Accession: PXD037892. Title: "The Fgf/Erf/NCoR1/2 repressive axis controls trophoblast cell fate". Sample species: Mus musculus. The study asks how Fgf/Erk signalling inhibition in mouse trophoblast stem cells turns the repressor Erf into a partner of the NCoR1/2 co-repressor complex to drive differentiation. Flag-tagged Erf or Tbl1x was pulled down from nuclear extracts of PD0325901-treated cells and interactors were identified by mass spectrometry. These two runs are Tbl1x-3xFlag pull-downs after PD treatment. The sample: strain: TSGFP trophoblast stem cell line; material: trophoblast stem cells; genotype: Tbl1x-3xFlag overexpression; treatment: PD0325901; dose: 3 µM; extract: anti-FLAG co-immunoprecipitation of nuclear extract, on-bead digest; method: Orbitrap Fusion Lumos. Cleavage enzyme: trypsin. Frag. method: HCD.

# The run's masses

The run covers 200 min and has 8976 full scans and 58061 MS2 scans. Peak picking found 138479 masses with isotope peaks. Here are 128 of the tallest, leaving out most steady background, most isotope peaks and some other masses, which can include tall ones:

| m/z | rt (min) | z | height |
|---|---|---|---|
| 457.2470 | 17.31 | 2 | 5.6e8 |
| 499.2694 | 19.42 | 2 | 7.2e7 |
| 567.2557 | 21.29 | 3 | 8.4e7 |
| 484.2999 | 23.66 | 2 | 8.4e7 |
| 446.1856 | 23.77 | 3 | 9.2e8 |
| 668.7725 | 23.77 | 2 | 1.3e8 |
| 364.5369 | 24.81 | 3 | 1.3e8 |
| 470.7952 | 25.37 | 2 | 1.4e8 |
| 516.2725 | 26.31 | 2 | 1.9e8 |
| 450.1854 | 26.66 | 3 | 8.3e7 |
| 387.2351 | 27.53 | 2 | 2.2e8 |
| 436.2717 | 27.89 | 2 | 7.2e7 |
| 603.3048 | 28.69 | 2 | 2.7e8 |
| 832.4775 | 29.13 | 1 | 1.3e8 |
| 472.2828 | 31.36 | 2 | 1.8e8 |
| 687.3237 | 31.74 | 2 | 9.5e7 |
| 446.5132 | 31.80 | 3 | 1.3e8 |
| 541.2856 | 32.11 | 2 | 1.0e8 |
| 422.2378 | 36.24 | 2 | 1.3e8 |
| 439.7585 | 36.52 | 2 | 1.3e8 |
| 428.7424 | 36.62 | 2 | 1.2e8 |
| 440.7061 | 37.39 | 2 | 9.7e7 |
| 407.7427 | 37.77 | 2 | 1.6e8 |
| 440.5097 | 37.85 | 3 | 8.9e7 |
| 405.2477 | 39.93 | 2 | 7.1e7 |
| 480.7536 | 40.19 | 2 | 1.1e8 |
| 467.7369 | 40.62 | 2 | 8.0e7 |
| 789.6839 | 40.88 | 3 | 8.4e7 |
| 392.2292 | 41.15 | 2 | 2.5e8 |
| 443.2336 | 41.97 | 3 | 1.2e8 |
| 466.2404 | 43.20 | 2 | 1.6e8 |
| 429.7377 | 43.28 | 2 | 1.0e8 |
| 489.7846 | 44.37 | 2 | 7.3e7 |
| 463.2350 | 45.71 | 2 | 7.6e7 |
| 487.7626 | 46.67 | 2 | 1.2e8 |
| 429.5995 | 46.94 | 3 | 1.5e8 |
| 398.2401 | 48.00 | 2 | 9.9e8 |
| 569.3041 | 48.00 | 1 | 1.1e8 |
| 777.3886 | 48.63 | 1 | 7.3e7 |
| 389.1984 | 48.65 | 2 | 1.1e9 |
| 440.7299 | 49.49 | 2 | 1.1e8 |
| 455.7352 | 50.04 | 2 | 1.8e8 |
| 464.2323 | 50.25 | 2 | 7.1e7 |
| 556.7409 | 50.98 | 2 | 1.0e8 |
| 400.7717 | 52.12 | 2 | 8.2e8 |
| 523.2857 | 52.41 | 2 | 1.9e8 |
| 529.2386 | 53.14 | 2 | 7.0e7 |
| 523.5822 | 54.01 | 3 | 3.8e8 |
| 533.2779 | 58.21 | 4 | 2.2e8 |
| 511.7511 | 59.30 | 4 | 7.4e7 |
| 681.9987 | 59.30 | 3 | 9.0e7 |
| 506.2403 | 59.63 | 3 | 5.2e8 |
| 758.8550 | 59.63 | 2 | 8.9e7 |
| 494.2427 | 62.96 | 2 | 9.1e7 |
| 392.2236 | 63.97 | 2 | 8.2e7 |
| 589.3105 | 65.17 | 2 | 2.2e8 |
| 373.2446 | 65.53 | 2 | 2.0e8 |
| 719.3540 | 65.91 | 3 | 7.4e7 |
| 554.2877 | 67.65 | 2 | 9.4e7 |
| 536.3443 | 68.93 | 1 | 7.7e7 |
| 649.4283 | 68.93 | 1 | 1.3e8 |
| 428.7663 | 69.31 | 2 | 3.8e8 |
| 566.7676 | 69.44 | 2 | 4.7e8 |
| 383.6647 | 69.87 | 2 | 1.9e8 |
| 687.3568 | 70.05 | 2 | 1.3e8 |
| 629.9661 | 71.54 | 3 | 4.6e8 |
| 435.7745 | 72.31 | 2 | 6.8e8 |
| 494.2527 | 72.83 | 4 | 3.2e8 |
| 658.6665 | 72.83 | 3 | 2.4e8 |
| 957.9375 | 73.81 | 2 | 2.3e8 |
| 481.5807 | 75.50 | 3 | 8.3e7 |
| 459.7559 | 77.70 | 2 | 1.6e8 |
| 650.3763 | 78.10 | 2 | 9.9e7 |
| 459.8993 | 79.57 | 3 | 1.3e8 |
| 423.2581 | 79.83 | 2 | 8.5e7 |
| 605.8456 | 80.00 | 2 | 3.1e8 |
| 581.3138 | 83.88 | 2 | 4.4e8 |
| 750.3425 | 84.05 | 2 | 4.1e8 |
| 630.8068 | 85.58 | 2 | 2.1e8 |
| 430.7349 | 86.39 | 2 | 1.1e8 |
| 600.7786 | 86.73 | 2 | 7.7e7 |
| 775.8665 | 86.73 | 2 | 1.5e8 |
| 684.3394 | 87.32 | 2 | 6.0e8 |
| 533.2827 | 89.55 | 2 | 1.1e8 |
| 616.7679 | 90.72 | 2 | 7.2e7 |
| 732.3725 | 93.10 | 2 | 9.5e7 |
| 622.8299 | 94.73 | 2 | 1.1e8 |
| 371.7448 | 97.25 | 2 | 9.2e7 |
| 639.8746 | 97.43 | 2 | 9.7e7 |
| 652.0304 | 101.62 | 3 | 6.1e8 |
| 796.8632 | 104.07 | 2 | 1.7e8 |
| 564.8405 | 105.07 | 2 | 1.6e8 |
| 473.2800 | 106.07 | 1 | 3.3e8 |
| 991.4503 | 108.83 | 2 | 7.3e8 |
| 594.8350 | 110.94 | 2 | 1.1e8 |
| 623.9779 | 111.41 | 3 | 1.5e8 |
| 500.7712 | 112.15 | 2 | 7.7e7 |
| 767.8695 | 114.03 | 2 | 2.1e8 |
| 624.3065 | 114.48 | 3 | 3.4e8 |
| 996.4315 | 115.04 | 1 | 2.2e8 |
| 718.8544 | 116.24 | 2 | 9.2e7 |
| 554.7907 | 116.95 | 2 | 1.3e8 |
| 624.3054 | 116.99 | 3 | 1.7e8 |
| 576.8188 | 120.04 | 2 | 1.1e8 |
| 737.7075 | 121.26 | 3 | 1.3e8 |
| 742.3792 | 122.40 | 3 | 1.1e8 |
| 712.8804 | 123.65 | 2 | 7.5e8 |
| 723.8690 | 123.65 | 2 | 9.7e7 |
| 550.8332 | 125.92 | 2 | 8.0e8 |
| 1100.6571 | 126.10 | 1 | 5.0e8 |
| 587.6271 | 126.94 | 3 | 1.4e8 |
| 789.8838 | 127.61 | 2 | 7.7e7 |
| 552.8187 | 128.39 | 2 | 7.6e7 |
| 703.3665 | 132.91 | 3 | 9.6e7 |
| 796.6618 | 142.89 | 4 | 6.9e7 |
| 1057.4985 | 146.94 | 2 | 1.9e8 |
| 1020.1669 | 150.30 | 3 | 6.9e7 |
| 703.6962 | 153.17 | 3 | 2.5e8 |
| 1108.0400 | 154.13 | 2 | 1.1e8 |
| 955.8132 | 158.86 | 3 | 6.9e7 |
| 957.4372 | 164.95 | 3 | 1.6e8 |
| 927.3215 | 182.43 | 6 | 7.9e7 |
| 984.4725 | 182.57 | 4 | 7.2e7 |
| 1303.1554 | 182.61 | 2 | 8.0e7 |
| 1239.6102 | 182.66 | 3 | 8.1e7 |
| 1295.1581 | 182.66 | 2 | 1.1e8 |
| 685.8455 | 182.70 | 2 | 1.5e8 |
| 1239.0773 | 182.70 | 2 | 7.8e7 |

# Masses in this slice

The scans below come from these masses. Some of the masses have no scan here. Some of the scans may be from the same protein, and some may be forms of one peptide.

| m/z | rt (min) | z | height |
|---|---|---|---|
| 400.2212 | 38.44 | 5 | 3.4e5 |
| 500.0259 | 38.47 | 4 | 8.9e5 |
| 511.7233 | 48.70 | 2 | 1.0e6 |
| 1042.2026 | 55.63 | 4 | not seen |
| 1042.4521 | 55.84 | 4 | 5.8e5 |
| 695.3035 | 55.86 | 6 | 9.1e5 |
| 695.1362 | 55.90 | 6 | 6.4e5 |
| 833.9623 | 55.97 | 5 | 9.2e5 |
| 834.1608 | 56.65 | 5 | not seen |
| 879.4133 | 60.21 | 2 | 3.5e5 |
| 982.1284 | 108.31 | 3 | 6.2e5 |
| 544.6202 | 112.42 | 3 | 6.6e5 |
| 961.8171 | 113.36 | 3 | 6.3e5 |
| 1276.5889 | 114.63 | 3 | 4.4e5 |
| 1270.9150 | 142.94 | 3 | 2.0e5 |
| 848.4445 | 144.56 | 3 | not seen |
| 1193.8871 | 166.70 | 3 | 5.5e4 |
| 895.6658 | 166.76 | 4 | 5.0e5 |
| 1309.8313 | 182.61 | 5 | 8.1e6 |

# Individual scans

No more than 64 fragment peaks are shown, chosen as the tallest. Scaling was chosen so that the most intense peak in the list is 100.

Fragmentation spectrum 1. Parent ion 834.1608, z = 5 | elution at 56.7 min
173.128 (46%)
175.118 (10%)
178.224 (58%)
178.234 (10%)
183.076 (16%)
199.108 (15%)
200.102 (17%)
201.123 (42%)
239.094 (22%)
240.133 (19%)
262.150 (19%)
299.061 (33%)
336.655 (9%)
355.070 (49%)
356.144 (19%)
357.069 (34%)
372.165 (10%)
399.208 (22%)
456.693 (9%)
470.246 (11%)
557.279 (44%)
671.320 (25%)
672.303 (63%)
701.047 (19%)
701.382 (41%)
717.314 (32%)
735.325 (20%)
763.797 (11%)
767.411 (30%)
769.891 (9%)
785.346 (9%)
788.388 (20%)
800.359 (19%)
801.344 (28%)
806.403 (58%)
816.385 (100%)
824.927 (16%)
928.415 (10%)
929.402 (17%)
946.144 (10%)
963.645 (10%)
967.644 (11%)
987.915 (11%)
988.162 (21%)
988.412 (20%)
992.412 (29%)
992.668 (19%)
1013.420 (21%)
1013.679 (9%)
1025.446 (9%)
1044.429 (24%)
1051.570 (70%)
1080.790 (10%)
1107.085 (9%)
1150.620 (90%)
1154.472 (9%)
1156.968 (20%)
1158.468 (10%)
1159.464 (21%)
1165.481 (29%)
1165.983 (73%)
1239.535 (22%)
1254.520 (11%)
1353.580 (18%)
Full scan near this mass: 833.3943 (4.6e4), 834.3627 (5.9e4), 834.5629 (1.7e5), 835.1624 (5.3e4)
Matched peaks:
- 175.118: y1
- 262.150: y2
- 399.208: y3
- 470.246: y4
- 557.279: y5
- 672.303: y6
- 336.655: y6^2
- 801.344: y7
- 929.402: y8
- 1044.429: y9
- 1159.464: y10
- 988.412: y17^2
- 1165.983: y20^2
- 201.123: b2
- 1025.446: b9
- 1239.535: b11
- 1353.580: b12
- 456.693: y8-17^2
- 1156.968: y20-18^2
- 717.314: b13-17^2
- 173.128: a2
- 356.144: int PEE
Sequence: VTVSNEHEEVDNPEEKPEEEEKEEATDDQEN(+0.98)SAHSR, probable, 85% or none of these, unlikely, 15%

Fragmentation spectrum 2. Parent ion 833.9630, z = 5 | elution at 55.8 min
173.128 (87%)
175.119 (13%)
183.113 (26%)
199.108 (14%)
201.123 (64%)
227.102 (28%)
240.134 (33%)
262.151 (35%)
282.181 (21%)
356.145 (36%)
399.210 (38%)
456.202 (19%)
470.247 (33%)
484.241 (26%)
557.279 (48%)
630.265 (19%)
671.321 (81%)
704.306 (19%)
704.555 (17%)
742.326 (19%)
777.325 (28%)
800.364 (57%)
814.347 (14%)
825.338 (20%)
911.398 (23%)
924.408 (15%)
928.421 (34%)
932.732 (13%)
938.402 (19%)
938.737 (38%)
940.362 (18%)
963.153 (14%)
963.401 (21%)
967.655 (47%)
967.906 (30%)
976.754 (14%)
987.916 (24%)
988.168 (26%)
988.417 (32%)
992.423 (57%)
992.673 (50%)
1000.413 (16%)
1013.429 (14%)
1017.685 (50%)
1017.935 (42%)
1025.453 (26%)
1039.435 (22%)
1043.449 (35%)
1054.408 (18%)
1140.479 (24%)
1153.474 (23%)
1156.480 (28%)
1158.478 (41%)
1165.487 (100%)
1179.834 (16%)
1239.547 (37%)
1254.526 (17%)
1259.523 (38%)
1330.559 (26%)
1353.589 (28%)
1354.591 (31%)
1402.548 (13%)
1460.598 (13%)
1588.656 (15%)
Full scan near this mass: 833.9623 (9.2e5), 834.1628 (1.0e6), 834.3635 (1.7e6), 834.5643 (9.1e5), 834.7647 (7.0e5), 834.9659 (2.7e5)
Relative to scan 1, this peptide measures about 0.99 Da lighter. Recurring here: scan 1's b9, b11, b12, y1, y2, y3, y4 and y5. Shifted by that mass: that scan's y6 to 671.321, y7 to 800.364, y8 to 928.421, y9 to 1043.449, y10 to 1158.478.
Matched peaks:
- 175.119: y1
- 262.151: y2
- 399.210: y3
- 470.247: y4
- 557.279: y5
- 671.321: y6
- 800.364: y7
- 928.421: y8
- 1043.449: y9
- 1158.478: y10
- 1259.523: y11
- 630.265: y11^2
- 1330.559: y12
- 1588.656: y14
- 987.916: y17^2
- 1165.487: y20^2
- 777.325: y20^3
- 938.402: y24^3
- 201.123: b2
- 1025.453: b9
- 1239.547: b11
- 1353.589: b12
- 911.398: y8-17
- 456.202: y8-17^2
- 1156.480: y20-18^2
- 183.113: b2-18
- 282.181: b3-18
- 484.241: b5-17
- 173.128: a2
- 199.108: int PE-28
- 227.102: int PE
- 356.145: int PEE
- 742.326: int PEEEEK
- 938.737: y24^3 isotope
- 988.417: y17^2 isotope
- 1354.591: b12 isotope
Sequence: VTVSNEHEEVDNPEEKPEEEEKEEATDDQENSAHSR, confident, 99%

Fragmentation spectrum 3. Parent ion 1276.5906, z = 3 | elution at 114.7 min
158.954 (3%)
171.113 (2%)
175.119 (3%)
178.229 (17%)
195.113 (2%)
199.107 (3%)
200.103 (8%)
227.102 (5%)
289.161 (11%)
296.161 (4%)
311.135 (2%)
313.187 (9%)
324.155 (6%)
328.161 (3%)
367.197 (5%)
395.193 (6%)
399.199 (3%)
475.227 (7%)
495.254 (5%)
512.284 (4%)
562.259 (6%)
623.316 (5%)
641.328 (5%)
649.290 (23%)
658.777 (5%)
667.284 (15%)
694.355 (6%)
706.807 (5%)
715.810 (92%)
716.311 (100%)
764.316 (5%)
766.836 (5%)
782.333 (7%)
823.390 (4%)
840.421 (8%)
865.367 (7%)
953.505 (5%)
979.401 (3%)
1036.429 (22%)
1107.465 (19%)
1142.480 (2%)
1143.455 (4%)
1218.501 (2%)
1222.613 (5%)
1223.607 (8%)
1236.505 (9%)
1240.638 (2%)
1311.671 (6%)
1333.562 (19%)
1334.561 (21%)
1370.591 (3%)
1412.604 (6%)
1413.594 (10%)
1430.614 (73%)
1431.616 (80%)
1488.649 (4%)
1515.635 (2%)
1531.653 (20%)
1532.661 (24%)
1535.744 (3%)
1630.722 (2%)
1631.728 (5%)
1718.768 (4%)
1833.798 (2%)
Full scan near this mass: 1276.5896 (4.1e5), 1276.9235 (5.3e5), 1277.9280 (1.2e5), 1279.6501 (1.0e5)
Matched peaks:
- 175.119: y1
- 289.161: y2
- 475.227: y4
- 562.259: y5
- 649.290: y6
- 764.316: y7
- 865.367: y8
- 979.401: y9
- 1036.429: y10
- 1107.465: y11
- 1236.505: y12
- 1333.562: y13
- 667.284: y13^2
- 1430.614: y14
- 715.810: y14^2
- 1531.653: y15
- 1630.722: y16
- 200.103: b2
- 313.187: b3
- 512.284: b5
- 840.421: b8
- 953.505: b9
- 1218.501: y12-18
- 658.777: y13-17^2
- 1412.604: y14-18
- 1413.594: y14-17
- 706.807: y14-18^2
- 296.161: b3-17
- 367.197: b4-17
- 495.254: b5-17
- 623.316: b6-17
- 694.355: b7-17
- 823.390: b8-17
- 1222.613: b12-17
- 171.113: int TP-28
- 195.113: int PP
- 199.107: int TP
- 227.102: int PE
- 324.155: int PPE
- 328.161: int AQQ
- 395.193: int PPEA
- 399.199: int AQQA
- 716.311: y14^2 isotope
- 1223.607: b12-17 isotope
- 1334.561: y13 isotope
- 1431.616: y14 isotope
- 1532.661: y15 isotope
Sequence: QAIAQQAELSQAALEEGGSNNSVTPPEAGNTDSSGENR, confident, 99%

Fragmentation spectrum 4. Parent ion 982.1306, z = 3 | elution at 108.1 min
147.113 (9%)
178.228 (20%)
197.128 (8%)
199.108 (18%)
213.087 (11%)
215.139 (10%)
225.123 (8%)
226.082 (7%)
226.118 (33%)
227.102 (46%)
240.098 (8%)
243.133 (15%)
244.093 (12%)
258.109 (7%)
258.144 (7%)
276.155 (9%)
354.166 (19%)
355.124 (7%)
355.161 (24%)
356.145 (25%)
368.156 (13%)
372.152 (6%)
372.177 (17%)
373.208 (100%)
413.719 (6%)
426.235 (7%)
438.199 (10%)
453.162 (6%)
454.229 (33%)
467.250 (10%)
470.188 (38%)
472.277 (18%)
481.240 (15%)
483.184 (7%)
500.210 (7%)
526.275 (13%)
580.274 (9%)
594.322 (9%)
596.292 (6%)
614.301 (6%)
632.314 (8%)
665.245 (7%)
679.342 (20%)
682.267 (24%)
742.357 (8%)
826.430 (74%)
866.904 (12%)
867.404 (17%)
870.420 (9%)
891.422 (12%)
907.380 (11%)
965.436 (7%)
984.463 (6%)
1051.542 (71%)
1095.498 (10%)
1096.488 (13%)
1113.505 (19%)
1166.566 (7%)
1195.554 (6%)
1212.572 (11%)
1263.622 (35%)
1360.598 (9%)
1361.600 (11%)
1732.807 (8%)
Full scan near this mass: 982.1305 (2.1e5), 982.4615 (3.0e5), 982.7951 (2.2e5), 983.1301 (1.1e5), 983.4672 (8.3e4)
Matched peaks:
- 147.113: y1
- 276.155: y2
- 373.208: y3
- 472.277: y4
- 826.430: y7
- 413.719: y7^2
- 1051.542: y9
- 526.275: y9^2
- 1166.566: y10
- 1263.622: y11
- 632.314: y11^2
- 1732.807: y15
- 866.904: y15^2
- 243.133: b2
- 372.177: b3
- 614.301: b5
- 742.357: b6
- 870.420: b7
- 984.463: b8
- 1113.505: b9
- 1212.572: b10
- 258.144: y2-18
- 225.123: b2-18
- 354.166: b3-18
- 467.250: b4-18
- 596.292: b5-18
- 1095.498: b9-18
- 1096.488: b9-17
- 1195.554: b10-17
- 215.139: a2
- 197.128: int VP
- 199.108: int PE-28
- 213.087: int PD
- 226.082: int NE-18
- 226.118: int PQ
- 227.102: int PE
- 240.098: int EQ-18
- 244.093: int NE
- 258.109: int EQ
- 355.161: int PQE
- 356.145: int PEE
- 372.152: int QNE
- 438.199: int PDPQ
- 454.229: int PQEV
- 470.188: int PEEN
- 500.210: int EQQN
- 580.274: int PQPQE
- 679.342: int PQPQEV
- 682.267: int PEENPD
- 867.404: y15^2 isotope
Sequence: ELELEQQNEVPEENPDPQPQEVPEK, confident, 99%

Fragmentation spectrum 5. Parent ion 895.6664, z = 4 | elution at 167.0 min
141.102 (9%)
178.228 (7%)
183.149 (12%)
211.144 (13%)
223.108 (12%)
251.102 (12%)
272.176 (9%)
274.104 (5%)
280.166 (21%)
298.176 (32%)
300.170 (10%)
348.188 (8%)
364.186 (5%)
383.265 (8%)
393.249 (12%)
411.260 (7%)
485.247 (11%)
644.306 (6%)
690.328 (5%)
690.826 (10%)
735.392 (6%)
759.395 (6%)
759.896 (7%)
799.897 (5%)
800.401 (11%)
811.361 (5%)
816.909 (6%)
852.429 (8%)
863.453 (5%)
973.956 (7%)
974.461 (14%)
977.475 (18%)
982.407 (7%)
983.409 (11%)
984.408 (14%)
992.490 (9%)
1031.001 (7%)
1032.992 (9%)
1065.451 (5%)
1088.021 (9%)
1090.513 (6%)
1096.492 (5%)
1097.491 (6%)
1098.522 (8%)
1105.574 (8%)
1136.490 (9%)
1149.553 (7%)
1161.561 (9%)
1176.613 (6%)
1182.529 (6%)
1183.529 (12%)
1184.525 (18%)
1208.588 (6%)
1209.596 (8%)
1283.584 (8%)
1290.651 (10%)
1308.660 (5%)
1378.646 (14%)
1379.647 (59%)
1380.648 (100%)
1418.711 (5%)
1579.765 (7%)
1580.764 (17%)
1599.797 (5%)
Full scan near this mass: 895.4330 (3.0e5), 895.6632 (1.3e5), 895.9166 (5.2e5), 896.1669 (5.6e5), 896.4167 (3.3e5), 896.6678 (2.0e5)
Matched peaks:
- 348.188: y3
- 485.247: y4
- 735.392: y6
- 863.453: y7
- 992.490: y8
- 1105.574: y9
- 1176.613: y10
- 1290.651: y11
- 1418.711: y12
- 759.395: y13^2
- 816.909: y14^2
- 852.429: y15^2
- 977.475: y17^2
- 1098.522: y19^2
- 300.170: b2
- 644.306: b5
- 1065.451: b8
- 1136.490: b9
- 1032.992: y18-17^2
- 272.176: a2
- 274.104: int SAD
- 759.896: y13^2 isotope
Sequence: LWTDQYEEAFTNQYSADVQNALEQHLHSNK, confident, 99%

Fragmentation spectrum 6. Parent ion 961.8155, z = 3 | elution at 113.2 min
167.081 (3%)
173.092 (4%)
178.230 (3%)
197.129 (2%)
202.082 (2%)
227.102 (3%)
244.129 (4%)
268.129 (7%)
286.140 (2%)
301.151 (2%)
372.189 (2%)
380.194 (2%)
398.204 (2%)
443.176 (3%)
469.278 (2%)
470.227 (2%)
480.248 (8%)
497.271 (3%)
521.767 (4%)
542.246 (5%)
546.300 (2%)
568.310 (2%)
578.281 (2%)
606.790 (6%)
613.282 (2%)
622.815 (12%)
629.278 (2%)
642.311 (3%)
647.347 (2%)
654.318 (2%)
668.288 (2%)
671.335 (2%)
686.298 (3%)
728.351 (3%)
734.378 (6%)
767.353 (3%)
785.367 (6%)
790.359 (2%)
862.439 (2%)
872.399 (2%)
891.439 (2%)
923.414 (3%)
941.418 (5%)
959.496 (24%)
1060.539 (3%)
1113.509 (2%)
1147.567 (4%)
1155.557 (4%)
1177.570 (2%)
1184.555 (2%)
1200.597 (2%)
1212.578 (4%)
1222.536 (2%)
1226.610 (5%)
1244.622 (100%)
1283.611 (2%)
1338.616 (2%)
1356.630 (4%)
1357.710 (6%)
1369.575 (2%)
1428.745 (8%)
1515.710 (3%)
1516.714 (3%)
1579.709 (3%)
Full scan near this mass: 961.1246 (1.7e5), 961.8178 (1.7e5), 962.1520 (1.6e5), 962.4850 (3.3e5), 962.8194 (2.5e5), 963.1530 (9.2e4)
Matched peaks:
- 546.300: y5
- 647.347: y6
- 734.378: y7
- 862.439: y8
- 959.496: y9
- 480.248: y9^2
- 1060.539: y10
- 1147.567: y11
- 1244.622: y12
- 622.815: y12^2
- 1357.710: y13
- 1428.745: y14
- 173.092: b2
- 244.129: b3
- 470.227: b5
- 686.298: b7
- 785.367: b8
- 872.399: b9
- 1155.557: b12
- 1356.630: b14
- 521.767: y10-18^2
- 1226.610: y12-18
- 668.288: b7-18
- 767.353: b8-18
- 941.418: b10-18
- 1338.616: b14-18
- 197.129: int PV
- 202.082: int SN
- 227.102: int PE
- 268.129: int PST-18
- 286.140: int PST
- 301.151: int VSN
- 372.189: int SNVA
- 398.204: int PVSN
- 443.176: int PESE
- 497.271: int PVSNV
- 542.246: int PESEV
- 568.310: int PVSNVA
- 629.278: int PESEVS
Sequence: TAAPESEVSSPVSNVAIPSTPQSTGVNTR, confident, 99%

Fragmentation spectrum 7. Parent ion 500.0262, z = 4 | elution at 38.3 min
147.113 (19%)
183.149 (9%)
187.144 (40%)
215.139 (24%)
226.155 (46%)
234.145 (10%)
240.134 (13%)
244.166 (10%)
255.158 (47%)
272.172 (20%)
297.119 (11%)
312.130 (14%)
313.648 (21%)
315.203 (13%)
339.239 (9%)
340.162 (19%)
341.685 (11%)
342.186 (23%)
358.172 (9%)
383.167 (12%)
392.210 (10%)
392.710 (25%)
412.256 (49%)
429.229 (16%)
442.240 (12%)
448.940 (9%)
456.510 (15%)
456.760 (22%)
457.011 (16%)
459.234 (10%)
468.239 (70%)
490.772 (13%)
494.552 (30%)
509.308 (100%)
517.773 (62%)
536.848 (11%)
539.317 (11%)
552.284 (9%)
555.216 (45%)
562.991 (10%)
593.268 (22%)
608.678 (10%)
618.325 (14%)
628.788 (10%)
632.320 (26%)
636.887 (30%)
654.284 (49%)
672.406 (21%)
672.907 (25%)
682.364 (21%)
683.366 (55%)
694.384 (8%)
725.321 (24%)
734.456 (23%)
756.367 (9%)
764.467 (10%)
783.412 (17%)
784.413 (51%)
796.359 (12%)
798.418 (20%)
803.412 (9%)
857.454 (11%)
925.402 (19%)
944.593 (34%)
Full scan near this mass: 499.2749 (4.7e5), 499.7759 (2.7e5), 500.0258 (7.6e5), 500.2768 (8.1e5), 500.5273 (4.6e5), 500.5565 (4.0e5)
Matched peaks:
- 147.113: y1
- 315.203: y3
- 412.256: y4
- 509.308: y5
- 255.158: y5^2
- 734.456: y7
- 944.593: y9
- 536.848: y10^2
- 636.887: y12^2
- 672.406: y13^2
- 456.510: y18^4
- 312.130: b3
- 383.167: b4
- 555.216: b6
- 654.284: b7
- 725.321: b8
- 796.359: b9
- 925.402: b10
- 632.320: b13^2
- 784.413: b16-18^2
- 226.155: int KP
- 339.239: int KPI
- 456.760: y18^4 isotope
- 457.011: y18^4 2nd isotope
- 672.907: y13^2 isotope
Sequence: SSHAGDVAAEKPIPKPPPAK, confident, 99%

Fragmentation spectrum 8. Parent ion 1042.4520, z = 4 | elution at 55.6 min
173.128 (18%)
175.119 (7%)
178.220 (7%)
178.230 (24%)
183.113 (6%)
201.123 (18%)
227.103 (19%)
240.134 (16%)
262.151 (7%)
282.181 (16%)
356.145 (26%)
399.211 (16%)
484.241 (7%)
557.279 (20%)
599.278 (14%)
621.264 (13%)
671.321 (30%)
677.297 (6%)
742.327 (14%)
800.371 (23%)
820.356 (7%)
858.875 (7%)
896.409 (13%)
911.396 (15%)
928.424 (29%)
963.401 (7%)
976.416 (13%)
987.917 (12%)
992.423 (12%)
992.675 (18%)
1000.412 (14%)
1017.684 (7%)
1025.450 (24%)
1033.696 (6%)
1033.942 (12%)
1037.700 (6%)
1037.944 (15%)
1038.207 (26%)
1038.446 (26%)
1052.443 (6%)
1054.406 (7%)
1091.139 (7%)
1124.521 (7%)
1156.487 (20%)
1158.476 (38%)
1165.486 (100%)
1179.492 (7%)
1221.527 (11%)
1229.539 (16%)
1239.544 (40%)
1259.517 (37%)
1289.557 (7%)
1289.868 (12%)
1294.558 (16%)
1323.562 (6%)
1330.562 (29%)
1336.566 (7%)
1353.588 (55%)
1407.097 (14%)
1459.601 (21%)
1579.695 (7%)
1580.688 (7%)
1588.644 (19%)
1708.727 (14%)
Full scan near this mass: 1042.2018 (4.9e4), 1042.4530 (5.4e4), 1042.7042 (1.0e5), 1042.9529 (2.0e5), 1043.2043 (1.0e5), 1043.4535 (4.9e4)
Matched peaks:
- 175.119: y1
- 262.151: y2
- 399.211: y3
- 557.279: y5
- 671.321: y6
- 800.371: y7
- 928.424: y8
- 1158.476: y10
- 1259.517: y11
- 1330.562: y12
- 1459.601: y13
- 1588.644: y14
- 858.875: y15^2
- 987.917: y17^2
- 1052.443: y18^2
- 1165.486: y20^2
- 1229.539: y21^2
- 1407.097: y24^2
- 976.416: y25^3
- 1179.492: y30^3
- 201.123: b2
- 896.409: b8
- 1025.450: b9
- 1124.521: b10
- 1239.544: b11
- 1353.588: b12
- 677.297: b12^2
- 1579.695: b14
- 1708.727: b15
- 911.396: y8-17
- 621.264: y11-18^2
- 1156.487: y20-18^2
- 183.113: b2-18
- 282.181: b3-18
- 484.241: b5-17
- 1221.527: b11-18
- 1336.566: b12-17
- 173.128: a2
- 1037.700: prec-18^4
- 1037.944: prec-17^4
- 227.103: int PE
- 356.145: int PEE
- 742.327: int PEEEEK
- 1580.688: b14 isotope
Sequence: VTVSNEHEEVDNPEEKPEEEEKEEATDDQENSAHSR picked at isotope +1, confident, 99%

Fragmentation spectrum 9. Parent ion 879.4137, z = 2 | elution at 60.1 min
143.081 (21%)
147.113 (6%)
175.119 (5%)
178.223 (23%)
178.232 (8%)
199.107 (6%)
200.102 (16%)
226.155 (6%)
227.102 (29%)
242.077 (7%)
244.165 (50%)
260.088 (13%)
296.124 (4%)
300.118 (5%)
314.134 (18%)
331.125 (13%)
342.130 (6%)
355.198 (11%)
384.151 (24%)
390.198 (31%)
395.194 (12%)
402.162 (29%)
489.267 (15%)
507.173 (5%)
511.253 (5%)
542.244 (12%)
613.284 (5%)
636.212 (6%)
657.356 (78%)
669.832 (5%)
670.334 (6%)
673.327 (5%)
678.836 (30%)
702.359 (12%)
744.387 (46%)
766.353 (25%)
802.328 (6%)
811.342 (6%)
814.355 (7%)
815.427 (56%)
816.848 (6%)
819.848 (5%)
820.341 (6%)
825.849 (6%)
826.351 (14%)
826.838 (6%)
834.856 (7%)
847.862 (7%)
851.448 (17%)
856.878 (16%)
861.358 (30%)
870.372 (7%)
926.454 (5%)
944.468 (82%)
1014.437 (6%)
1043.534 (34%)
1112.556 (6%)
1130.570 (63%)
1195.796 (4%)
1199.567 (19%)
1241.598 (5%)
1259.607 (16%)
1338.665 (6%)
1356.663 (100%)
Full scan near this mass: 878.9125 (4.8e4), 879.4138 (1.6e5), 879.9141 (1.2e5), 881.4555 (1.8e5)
Matched peaks:
- 147.113: y1
- 390.198: y3
- 489.267: y4
- 657.356: y6
- 744.387: y7
- 815.427: y8
- 944.468: y9
- 1043.534: y10
- 1130.570: y11
- 1259.607: y12
- 1356.663: y13
- 678.836: y13^2
- 143.081: b2
- 200.102: b3
- 402.162: b5
- 814.355: b9
- 1014.437: b11
- 926.454: y9-18
- 1112.556: y11-18
- 1241.598: y12-18
- 1338.665: y13-18
- 669.832: y13-18^2
- 384.151: b5-18
- 199.107: int PE-28
- 227.102: int PE
- 242.077: int GSD-18
- 260.088: int GSD
- 296.124: int PES-18
- 300.118: int SDP
- 314.134: int PES
- 331.125: int AGSD
- 342.130: int DPE
- 355.198: int SPAV
- 511.253: int PAVNE
- 542.244: int PESVE
- 613.284: int PESVEA
- 670.334: y13-18^2 isotope
Sequence: AAGSDPESVEASPAVNEK, confident, 99%

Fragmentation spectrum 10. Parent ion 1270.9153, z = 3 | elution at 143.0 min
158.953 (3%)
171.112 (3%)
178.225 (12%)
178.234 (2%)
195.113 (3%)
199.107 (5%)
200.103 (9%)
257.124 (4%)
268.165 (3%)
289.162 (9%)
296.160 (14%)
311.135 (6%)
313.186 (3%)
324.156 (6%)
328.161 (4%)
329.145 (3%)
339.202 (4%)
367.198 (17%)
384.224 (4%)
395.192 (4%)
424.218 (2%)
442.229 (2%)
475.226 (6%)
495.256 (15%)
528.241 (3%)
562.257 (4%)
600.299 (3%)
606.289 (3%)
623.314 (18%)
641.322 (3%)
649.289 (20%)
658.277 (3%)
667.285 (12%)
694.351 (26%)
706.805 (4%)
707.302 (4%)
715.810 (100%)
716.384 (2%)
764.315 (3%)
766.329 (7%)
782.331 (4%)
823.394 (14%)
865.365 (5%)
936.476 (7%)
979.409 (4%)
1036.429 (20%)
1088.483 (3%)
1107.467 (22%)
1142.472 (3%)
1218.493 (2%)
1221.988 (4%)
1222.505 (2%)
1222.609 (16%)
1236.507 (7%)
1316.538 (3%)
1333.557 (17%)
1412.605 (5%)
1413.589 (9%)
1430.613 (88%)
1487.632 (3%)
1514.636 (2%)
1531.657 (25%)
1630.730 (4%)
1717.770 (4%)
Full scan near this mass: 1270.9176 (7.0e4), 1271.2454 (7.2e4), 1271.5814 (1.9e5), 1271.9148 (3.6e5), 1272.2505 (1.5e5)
Relative to scan 3, the neutral mass is about 17.03 Da lighter. Recurring here: that scan's y11, y12, y13, y13^2, y14, y14^2, y15 and y16. Moved by the same mass: scan 3's b3 to 296.160, b5 to 495.256, b8 to 823.394, b9 to 936.476.
Matched peaks:
- 289.162: y2
- 475.226: y4
- 562.257: y5
- 649.289: y6
- 764.315: y7
- 865.365: y8
- 979.409: y9
- 1036.429: y10
- 1107.467: y11
- 1236.507: y12
- 1333.557: y13
- 667.285: y13^2
- 1430.613: y14
- 715.810: y14^2
- 1531.657: y15
- 766.329: y15^2
- 1630.730: y16
- 1717.770: y17
- 296.160: b3
- 367.198: b4
- 495.256: b5
- 623.314: b6
- 694.351: b7
- 823.394: b8
- 936.476: b9
- 1222.609: b12
- 1218.493: y12-18
- 1316.538: y13-17
- 658.277: y13-18^2
- 1412.605: y14-18
- 1413.589: y14-17
- 706.805: y14-18^2
- 707.302: y14-17^2
- 1514.636: y15-17
- 606.289: b6-17
- 268.165: a3
- 339.202: a4
- 171.112: int TP-28
- 195.113: int PP
- 199.107: int TP
- 200.103: int AQ
- 257.124: int QQ
- 311.135: int QAE-18
- 313.186: int IAQ
- 324.156: int PPE
- 328.161: int AQQ
- 329.145: int QAE
- 384.224: int AIAQ
- 395.192: int PPEA
- 442.229: int QAEL
Sequence: (-17.03)-QAIAQQAELSQAALEEGGSNNSVTPPEAGNTDSSGENR, confident, 99%

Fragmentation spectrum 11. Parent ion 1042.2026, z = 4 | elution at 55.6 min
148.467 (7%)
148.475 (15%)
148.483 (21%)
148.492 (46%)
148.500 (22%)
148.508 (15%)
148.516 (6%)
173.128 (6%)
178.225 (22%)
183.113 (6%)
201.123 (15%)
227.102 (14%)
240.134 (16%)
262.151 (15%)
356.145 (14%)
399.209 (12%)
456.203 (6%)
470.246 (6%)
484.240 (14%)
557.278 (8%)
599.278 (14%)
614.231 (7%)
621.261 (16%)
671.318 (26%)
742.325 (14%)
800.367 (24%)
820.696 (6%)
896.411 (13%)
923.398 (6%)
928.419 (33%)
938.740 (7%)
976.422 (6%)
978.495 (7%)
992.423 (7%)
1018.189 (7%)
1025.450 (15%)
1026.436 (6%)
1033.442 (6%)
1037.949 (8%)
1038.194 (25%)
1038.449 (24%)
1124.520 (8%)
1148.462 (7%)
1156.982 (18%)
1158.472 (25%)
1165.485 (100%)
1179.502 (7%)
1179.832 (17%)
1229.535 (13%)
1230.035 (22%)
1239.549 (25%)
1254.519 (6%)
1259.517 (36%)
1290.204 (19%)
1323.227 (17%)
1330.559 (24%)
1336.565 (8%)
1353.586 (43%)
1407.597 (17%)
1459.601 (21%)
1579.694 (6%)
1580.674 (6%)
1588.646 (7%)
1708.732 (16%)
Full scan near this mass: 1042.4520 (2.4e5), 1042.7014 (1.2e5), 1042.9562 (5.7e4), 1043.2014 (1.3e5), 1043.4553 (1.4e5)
Same neutral mass as scan 2, in a different charge state and at about the same time. Recurring here: scan 2's y6, y7, y8, y10, y11, y12, y14 and y20^2.
Matched peaks:
- 262.151: y2
- 399.209: y3
- 470.246: y4
- 557.278: y5
- 671.318: y6
- 800.367: y7
- 928.419: y8
- 1158.472: y10
- 1259.517: y11
- 1330.559: y12
- 1459.601: y13
- 1588.646: y14
- 923.398: y16^2
- 1165.485: y20^2
- 1229.535: y21^2
- 976.422: y25^3
- 1179.502: y30^3
- 201.123: b2
- 896.411: b8
- 1025.450: b9
- 1124.520: b10
- 1239.549: b11
- 1353.586: b12
- 1579.694: b14
- 1708.732: b15
- 456.203: y8-17^2
- 621.261: y11-18^2
- 1156.982: y20-17^2
- 183.113: b2-18
- 484.240: b5-17
- 1336.565: b12-17
- 173.128: a2
- 1037.949: prec-17^4
- 227.102: int PE
- 356.145: int PEE
- 614.231: int PEEEE
- 742.325: int PEEEEK
- 1038.194: prec-17^4 isotope
- 1038.449: prec-17^4 2nd isotope
- 1179.832: y30^3 isotope
- 1230.035: y21^2 isotope
Sequence: VTVSNEHEEVDNPEEKPEEEEKEEATDDQENSAHSR, confident, 99%

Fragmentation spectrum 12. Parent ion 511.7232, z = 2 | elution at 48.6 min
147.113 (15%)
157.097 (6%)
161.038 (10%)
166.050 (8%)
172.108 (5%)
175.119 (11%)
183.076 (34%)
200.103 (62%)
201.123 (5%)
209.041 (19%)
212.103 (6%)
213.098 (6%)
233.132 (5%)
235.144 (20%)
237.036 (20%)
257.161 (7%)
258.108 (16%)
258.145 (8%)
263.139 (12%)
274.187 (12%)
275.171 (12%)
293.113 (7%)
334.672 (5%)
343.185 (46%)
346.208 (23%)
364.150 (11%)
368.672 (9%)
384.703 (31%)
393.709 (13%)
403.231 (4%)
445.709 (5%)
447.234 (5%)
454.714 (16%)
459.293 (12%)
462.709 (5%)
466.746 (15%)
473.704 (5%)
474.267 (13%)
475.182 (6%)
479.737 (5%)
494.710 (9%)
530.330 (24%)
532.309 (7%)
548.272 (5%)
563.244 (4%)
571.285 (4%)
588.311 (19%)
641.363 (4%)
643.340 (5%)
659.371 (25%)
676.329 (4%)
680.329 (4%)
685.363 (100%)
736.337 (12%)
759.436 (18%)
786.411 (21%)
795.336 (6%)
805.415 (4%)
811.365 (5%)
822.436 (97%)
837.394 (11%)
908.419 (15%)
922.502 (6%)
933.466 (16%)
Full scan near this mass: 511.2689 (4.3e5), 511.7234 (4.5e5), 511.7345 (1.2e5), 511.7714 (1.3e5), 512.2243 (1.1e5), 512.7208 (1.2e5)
Matched peaks:
- 175.119: y1
- 274.187: y2
- 403.231: y3
- 474.267: y4
- 588.311: y5
- 685.363: y6
- 343.185: y6^2
- 786.411: y7
- 393.709: y7^2
- 237.036: b2
- 257.161: y2-17
- 571.285: y5-17
- 334.672: y6-17^2
- 384.703: y7-18^2
- 209.041: a2
Sequence: SC(+45.99)TPNAEVR, confident, 99%

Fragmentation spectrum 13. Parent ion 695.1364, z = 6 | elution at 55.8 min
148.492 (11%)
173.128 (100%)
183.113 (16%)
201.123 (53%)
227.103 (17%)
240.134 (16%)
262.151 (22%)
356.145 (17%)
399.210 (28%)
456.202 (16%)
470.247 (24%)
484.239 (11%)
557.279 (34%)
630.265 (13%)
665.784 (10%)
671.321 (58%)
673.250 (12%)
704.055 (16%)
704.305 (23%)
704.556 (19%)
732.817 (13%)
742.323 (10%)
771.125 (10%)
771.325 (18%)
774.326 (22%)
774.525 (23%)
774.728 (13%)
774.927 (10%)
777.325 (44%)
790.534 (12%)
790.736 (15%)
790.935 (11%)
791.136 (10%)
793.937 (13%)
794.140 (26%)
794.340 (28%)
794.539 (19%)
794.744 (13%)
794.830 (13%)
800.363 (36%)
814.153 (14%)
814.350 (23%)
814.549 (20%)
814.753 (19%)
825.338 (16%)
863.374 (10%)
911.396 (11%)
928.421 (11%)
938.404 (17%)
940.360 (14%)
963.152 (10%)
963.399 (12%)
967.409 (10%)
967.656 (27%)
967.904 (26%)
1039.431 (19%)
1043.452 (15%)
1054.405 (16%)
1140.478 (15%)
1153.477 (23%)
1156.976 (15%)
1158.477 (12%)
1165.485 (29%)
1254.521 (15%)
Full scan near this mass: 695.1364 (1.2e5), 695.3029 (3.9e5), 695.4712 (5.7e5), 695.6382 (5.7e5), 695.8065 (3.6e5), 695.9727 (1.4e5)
The same neutral mass as scan 2, in a different charge state and at about the same time. Recurring here: scan 2's y7, y8, y9, y10, y11^2, y20^2, y20^3 and y24^3.
Matched peaks:
- 262.151: y2
- 399.210: y3
- 470.247: y4
- 557.279: y5
- 671.321: y6
- 800.363: y7
- 928.421: y8
- 1043.452: y9
- 1158.477: y10
- 630.265: y11^2
- 665.784: y12^2
- 794.830: y14^2
- 1165.485: y20^2
- 777.325: y20^3
- 938.404: y24^3
- 201.123: b2
- 911.396: y8-17
- 456.202: y8-17^2
- 1156.976: y20-17^2
- 183.113: b2-18
- 484.239: b5-17
- 173.128: a2
- 227.103: int PE
- 356.145: int PEE
- 742.323: int PEEEEK
Sequence: VTVSNEHEEVDNPEEKPEEEEKEEATDDQENSAHSR, probable, 90%

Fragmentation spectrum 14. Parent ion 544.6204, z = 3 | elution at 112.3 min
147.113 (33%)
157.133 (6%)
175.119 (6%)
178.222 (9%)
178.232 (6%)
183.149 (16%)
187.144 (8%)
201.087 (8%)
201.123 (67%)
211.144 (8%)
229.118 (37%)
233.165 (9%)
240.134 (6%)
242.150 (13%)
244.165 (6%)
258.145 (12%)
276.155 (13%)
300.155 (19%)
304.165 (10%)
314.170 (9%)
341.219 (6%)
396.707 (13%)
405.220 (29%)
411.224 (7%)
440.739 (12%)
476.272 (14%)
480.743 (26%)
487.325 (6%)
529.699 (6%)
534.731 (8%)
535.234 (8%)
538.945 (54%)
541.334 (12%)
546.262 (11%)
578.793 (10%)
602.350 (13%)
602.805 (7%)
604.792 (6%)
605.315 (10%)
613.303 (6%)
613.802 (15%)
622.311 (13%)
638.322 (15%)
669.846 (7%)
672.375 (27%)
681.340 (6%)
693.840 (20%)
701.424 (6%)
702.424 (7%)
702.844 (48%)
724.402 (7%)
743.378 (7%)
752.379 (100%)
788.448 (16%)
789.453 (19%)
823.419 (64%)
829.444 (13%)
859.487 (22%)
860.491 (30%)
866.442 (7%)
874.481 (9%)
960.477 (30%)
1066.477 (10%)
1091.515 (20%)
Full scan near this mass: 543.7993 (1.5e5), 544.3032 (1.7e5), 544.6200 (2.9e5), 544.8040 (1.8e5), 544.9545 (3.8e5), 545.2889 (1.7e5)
Matched peaks:
- 147.113: y1
- 276.155: y2
- 476.272: y4
- 605.315: y5
- 752.379: y6
- 823.419: y7
- 960.477: y8
- 480.743: y8^2
- 1091.515: y9
- 546.262: y9^2
- 602.805: y10^2
- 638.322: y11^2
- 702.844: y12^2
- 541.334: b5
- 672.375: b6
- 405.220: b7^2
- 440.739: b8^2
- 578.793: b10^2
- 622.311: b11^2
- 743.378: b13^2
- 258.145: y2-18
- 693.840: y12-18^2
- 211.144: b2-17
- 411.224: b4-17
- 396.707: b7-17^2
- 613.303: b11-18^2
- 613.802: b11-17^2
- 669.846: b12-18^2
- 538.945: prec-17^3
- 201.087: int EA
- 201.123: int SL
- 229.118: int VE
- 300.155: int VEA
- 314.170: int EAI
Sequence: KVEAIMHAFESLEK, confident, 99%

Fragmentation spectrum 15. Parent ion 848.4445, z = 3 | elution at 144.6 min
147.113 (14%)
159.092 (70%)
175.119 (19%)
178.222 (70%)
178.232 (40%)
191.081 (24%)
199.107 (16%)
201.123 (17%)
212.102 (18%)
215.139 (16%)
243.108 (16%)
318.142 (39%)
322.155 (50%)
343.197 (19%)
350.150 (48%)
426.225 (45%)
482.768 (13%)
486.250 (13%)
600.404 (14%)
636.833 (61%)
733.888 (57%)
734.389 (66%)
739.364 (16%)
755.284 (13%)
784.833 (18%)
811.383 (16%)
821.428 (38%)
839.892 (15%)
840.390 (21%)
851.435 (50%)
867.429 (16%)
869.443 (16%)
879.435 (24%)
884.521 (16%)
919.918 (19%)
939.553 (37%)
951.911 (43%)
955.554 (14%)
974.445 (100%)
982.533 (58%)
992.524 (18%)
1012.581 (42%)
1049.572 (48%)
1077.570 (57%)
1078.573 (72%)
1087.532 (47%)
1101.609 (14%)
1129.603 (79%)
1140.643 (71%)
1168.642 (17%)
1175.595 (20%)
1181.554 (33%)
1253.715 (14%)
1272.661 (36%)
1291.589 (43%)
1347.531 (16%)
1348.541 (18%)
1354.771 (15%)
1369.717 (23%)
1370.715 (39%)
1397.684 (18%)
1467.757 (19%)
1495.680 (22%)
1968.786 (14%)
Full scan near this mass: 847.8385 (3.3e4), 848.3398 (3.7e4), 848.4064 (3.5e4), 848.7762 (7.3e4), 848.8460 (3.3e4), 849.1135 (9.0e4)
Matched peaks:
- 175.119: y1
- 1175.595: y11
- 1272.661: y12
- 636.833: y12^2
- 1369.717: y13
- 733.888: y14^2
- 867.429: b8
- 1077.570: b10
- 1049.572: a10
- 734.389: y14^2 isotope
- 1078.573: b10 isotope
Sequence: RN(+0.98)PNAAELPLPPPPSFPTIGAETR, possible, 45% or RNPN(+0.98)AAELPLPPPPSFPTIGAETR, possible, 40% or none of these, unlikely, 15%

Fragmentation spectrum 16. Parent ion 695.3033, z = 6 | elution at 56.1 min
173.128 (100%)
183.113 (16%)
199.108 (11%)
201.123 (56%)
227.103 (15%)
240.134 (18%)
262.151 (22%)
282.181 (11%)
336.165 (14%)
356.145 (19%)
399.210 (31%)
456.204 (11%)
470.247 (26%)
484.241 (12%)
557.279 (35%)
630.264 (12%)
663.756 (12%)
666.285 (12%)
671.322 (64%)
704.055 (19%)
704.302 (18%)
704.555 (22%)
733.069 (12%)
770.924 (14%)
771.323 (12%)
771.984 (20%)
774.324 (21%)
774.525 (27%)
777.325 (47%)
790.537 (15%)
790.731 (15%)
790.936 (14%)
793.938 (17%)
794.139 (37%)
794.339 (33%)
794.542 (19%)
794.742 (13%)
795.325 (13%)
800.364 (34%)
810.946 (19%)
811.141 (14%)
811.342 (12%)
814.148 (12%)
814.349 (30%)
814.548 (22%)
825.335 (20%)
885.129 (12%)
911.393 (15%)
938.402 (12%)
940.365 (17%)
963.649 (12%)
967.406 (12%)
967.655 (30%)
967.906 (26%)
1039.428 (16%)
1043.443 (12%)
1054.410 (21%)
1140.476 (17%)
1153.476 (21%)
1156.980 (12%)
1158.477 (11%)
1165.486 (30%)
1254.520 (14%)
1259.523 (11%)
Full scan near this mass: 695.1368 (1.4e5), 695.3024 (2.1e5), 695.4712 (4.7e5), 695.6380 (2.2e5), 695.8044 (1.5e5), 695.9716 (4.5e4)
Matched peaks:
- 262.151: y2
- 399.210: y3
- 470.247: y4
- 557.279: y5
- 671.322: y6
- 336.165: y6^2
- 800.364: y7
- 1043.443: y9
- 1158.477: y10
- 1259.523: y11
- 630.264: y11^2
- 1165.486: y20^2
- 777.325: y20^3
- 938.402: y24^3
- 201.123: b2
- 911.393: y8-17
- 456.204: y8-17^2
- 1140.476: y10-18
- 1156.980: y20-17^2
- 183.113: b2-18
- 282.181: b3-18
- 484.241: b5-17
- 173.128: a2
- 199.108: int PE-28
- 227.103: int PE
- 356.145: int PEE
Sequence: VTVSNEHEEVDNPEEKPEEEEKEEATDDQENSAHSR picked at isotope +1, probable, 85% or none of these, unlikely, 15%

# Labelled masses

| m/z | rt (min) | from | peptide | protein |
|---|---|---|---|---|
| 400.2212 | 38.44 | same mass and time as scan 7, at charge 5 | SSHAGDVAAEKPIPKPPPAK | Setd5 |
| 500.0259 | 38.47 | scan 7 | SSHAGDVAAEKPIPKPPPAK | Setd5 |
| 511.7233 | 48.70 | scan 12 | SC(+45.99)TPNAEVR | Setd5 (or a close relative) |
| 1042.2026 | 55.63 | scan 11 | VTVSNEHEEVDNPEEKPEEEEKEEATDDQENSAHSR | Setd5 |
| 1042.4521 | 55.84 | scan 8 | VTVSNEHEEVDNPEEKPEEEEKEEATDDQENSAHSR picked at isotope +1 | Setd5 |
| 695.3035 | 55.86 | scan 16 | VTVSNEHEEVDNPEEKPEEEEKEEATDDQENSAHSR picked at isotope +1 | Setd5 |
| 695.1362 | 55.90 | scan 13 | VTVSNEHEEVDNPEEKPEEEEKEEATDDQENSAHSR | Setd5 |
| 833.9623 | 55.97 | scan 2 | VTVSNEHEEVDNPEEKPEEEEKEEATDDQENSAHSR | Setd5 |
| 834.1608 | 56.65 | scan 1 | VTVSNEHEEVDNPEEKPEEEEKEEATDDQEN(+0.98)SAHSR | Setd5 |
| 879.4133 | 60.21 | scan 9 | AAGSDPESVEASPAVNEK | Setd5 |
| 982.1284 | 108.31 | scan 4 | ELELEQQNEVPEENPDPQPQEVPEK | Setd5 |
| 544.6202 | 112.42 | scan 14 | KVEAIMHAFESLEK | Setd5 |
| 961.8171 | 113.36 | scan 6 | TAAPESEVSSPVSNVAIPSTPQSTGVNTR | Setd5 |
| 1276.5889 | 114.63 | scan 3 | QAIAQQAELSQAALEEGGSNNSVTPPEAGNTDSSGENR | Setd5 |
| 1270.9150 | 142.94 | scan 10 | (-17.03)-QAIAQQAELSQAALEEGGSNNSVTPPEAGNTDSSGENR | Setd5 |
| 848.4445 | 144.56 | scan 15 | RN(+0.98)PNAAELPLPPPPSFPTIGAETR (site uncertain) | Setd5 |
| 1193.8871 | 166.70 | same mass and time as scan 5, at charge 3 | LWTDQYEEAFTNQYSADVQNALEQHLHSNK | Setd5 |
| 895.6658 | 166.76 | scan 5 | LWTDQYEEAFTNQYSADVQNALEQHLHSNK | Setd5 |
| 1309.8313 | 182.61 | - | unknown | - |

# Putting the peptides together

- Scans 1, 2, 3, 4, 5, 6, 7, 8, 9, 10, 11, 12, 13, 14, 15 and 16: 10 peptides of Histone-lysine N-methyltransferase SETD5 (Setd5, Q5XJV7). These scans cover residues 20-37, 212-241, 353-361, 416-439, 447-507, 514-527, 560-588, 590-609 and 635-672 of its 1441 residues. 1 of the peptides could also come from a close relative.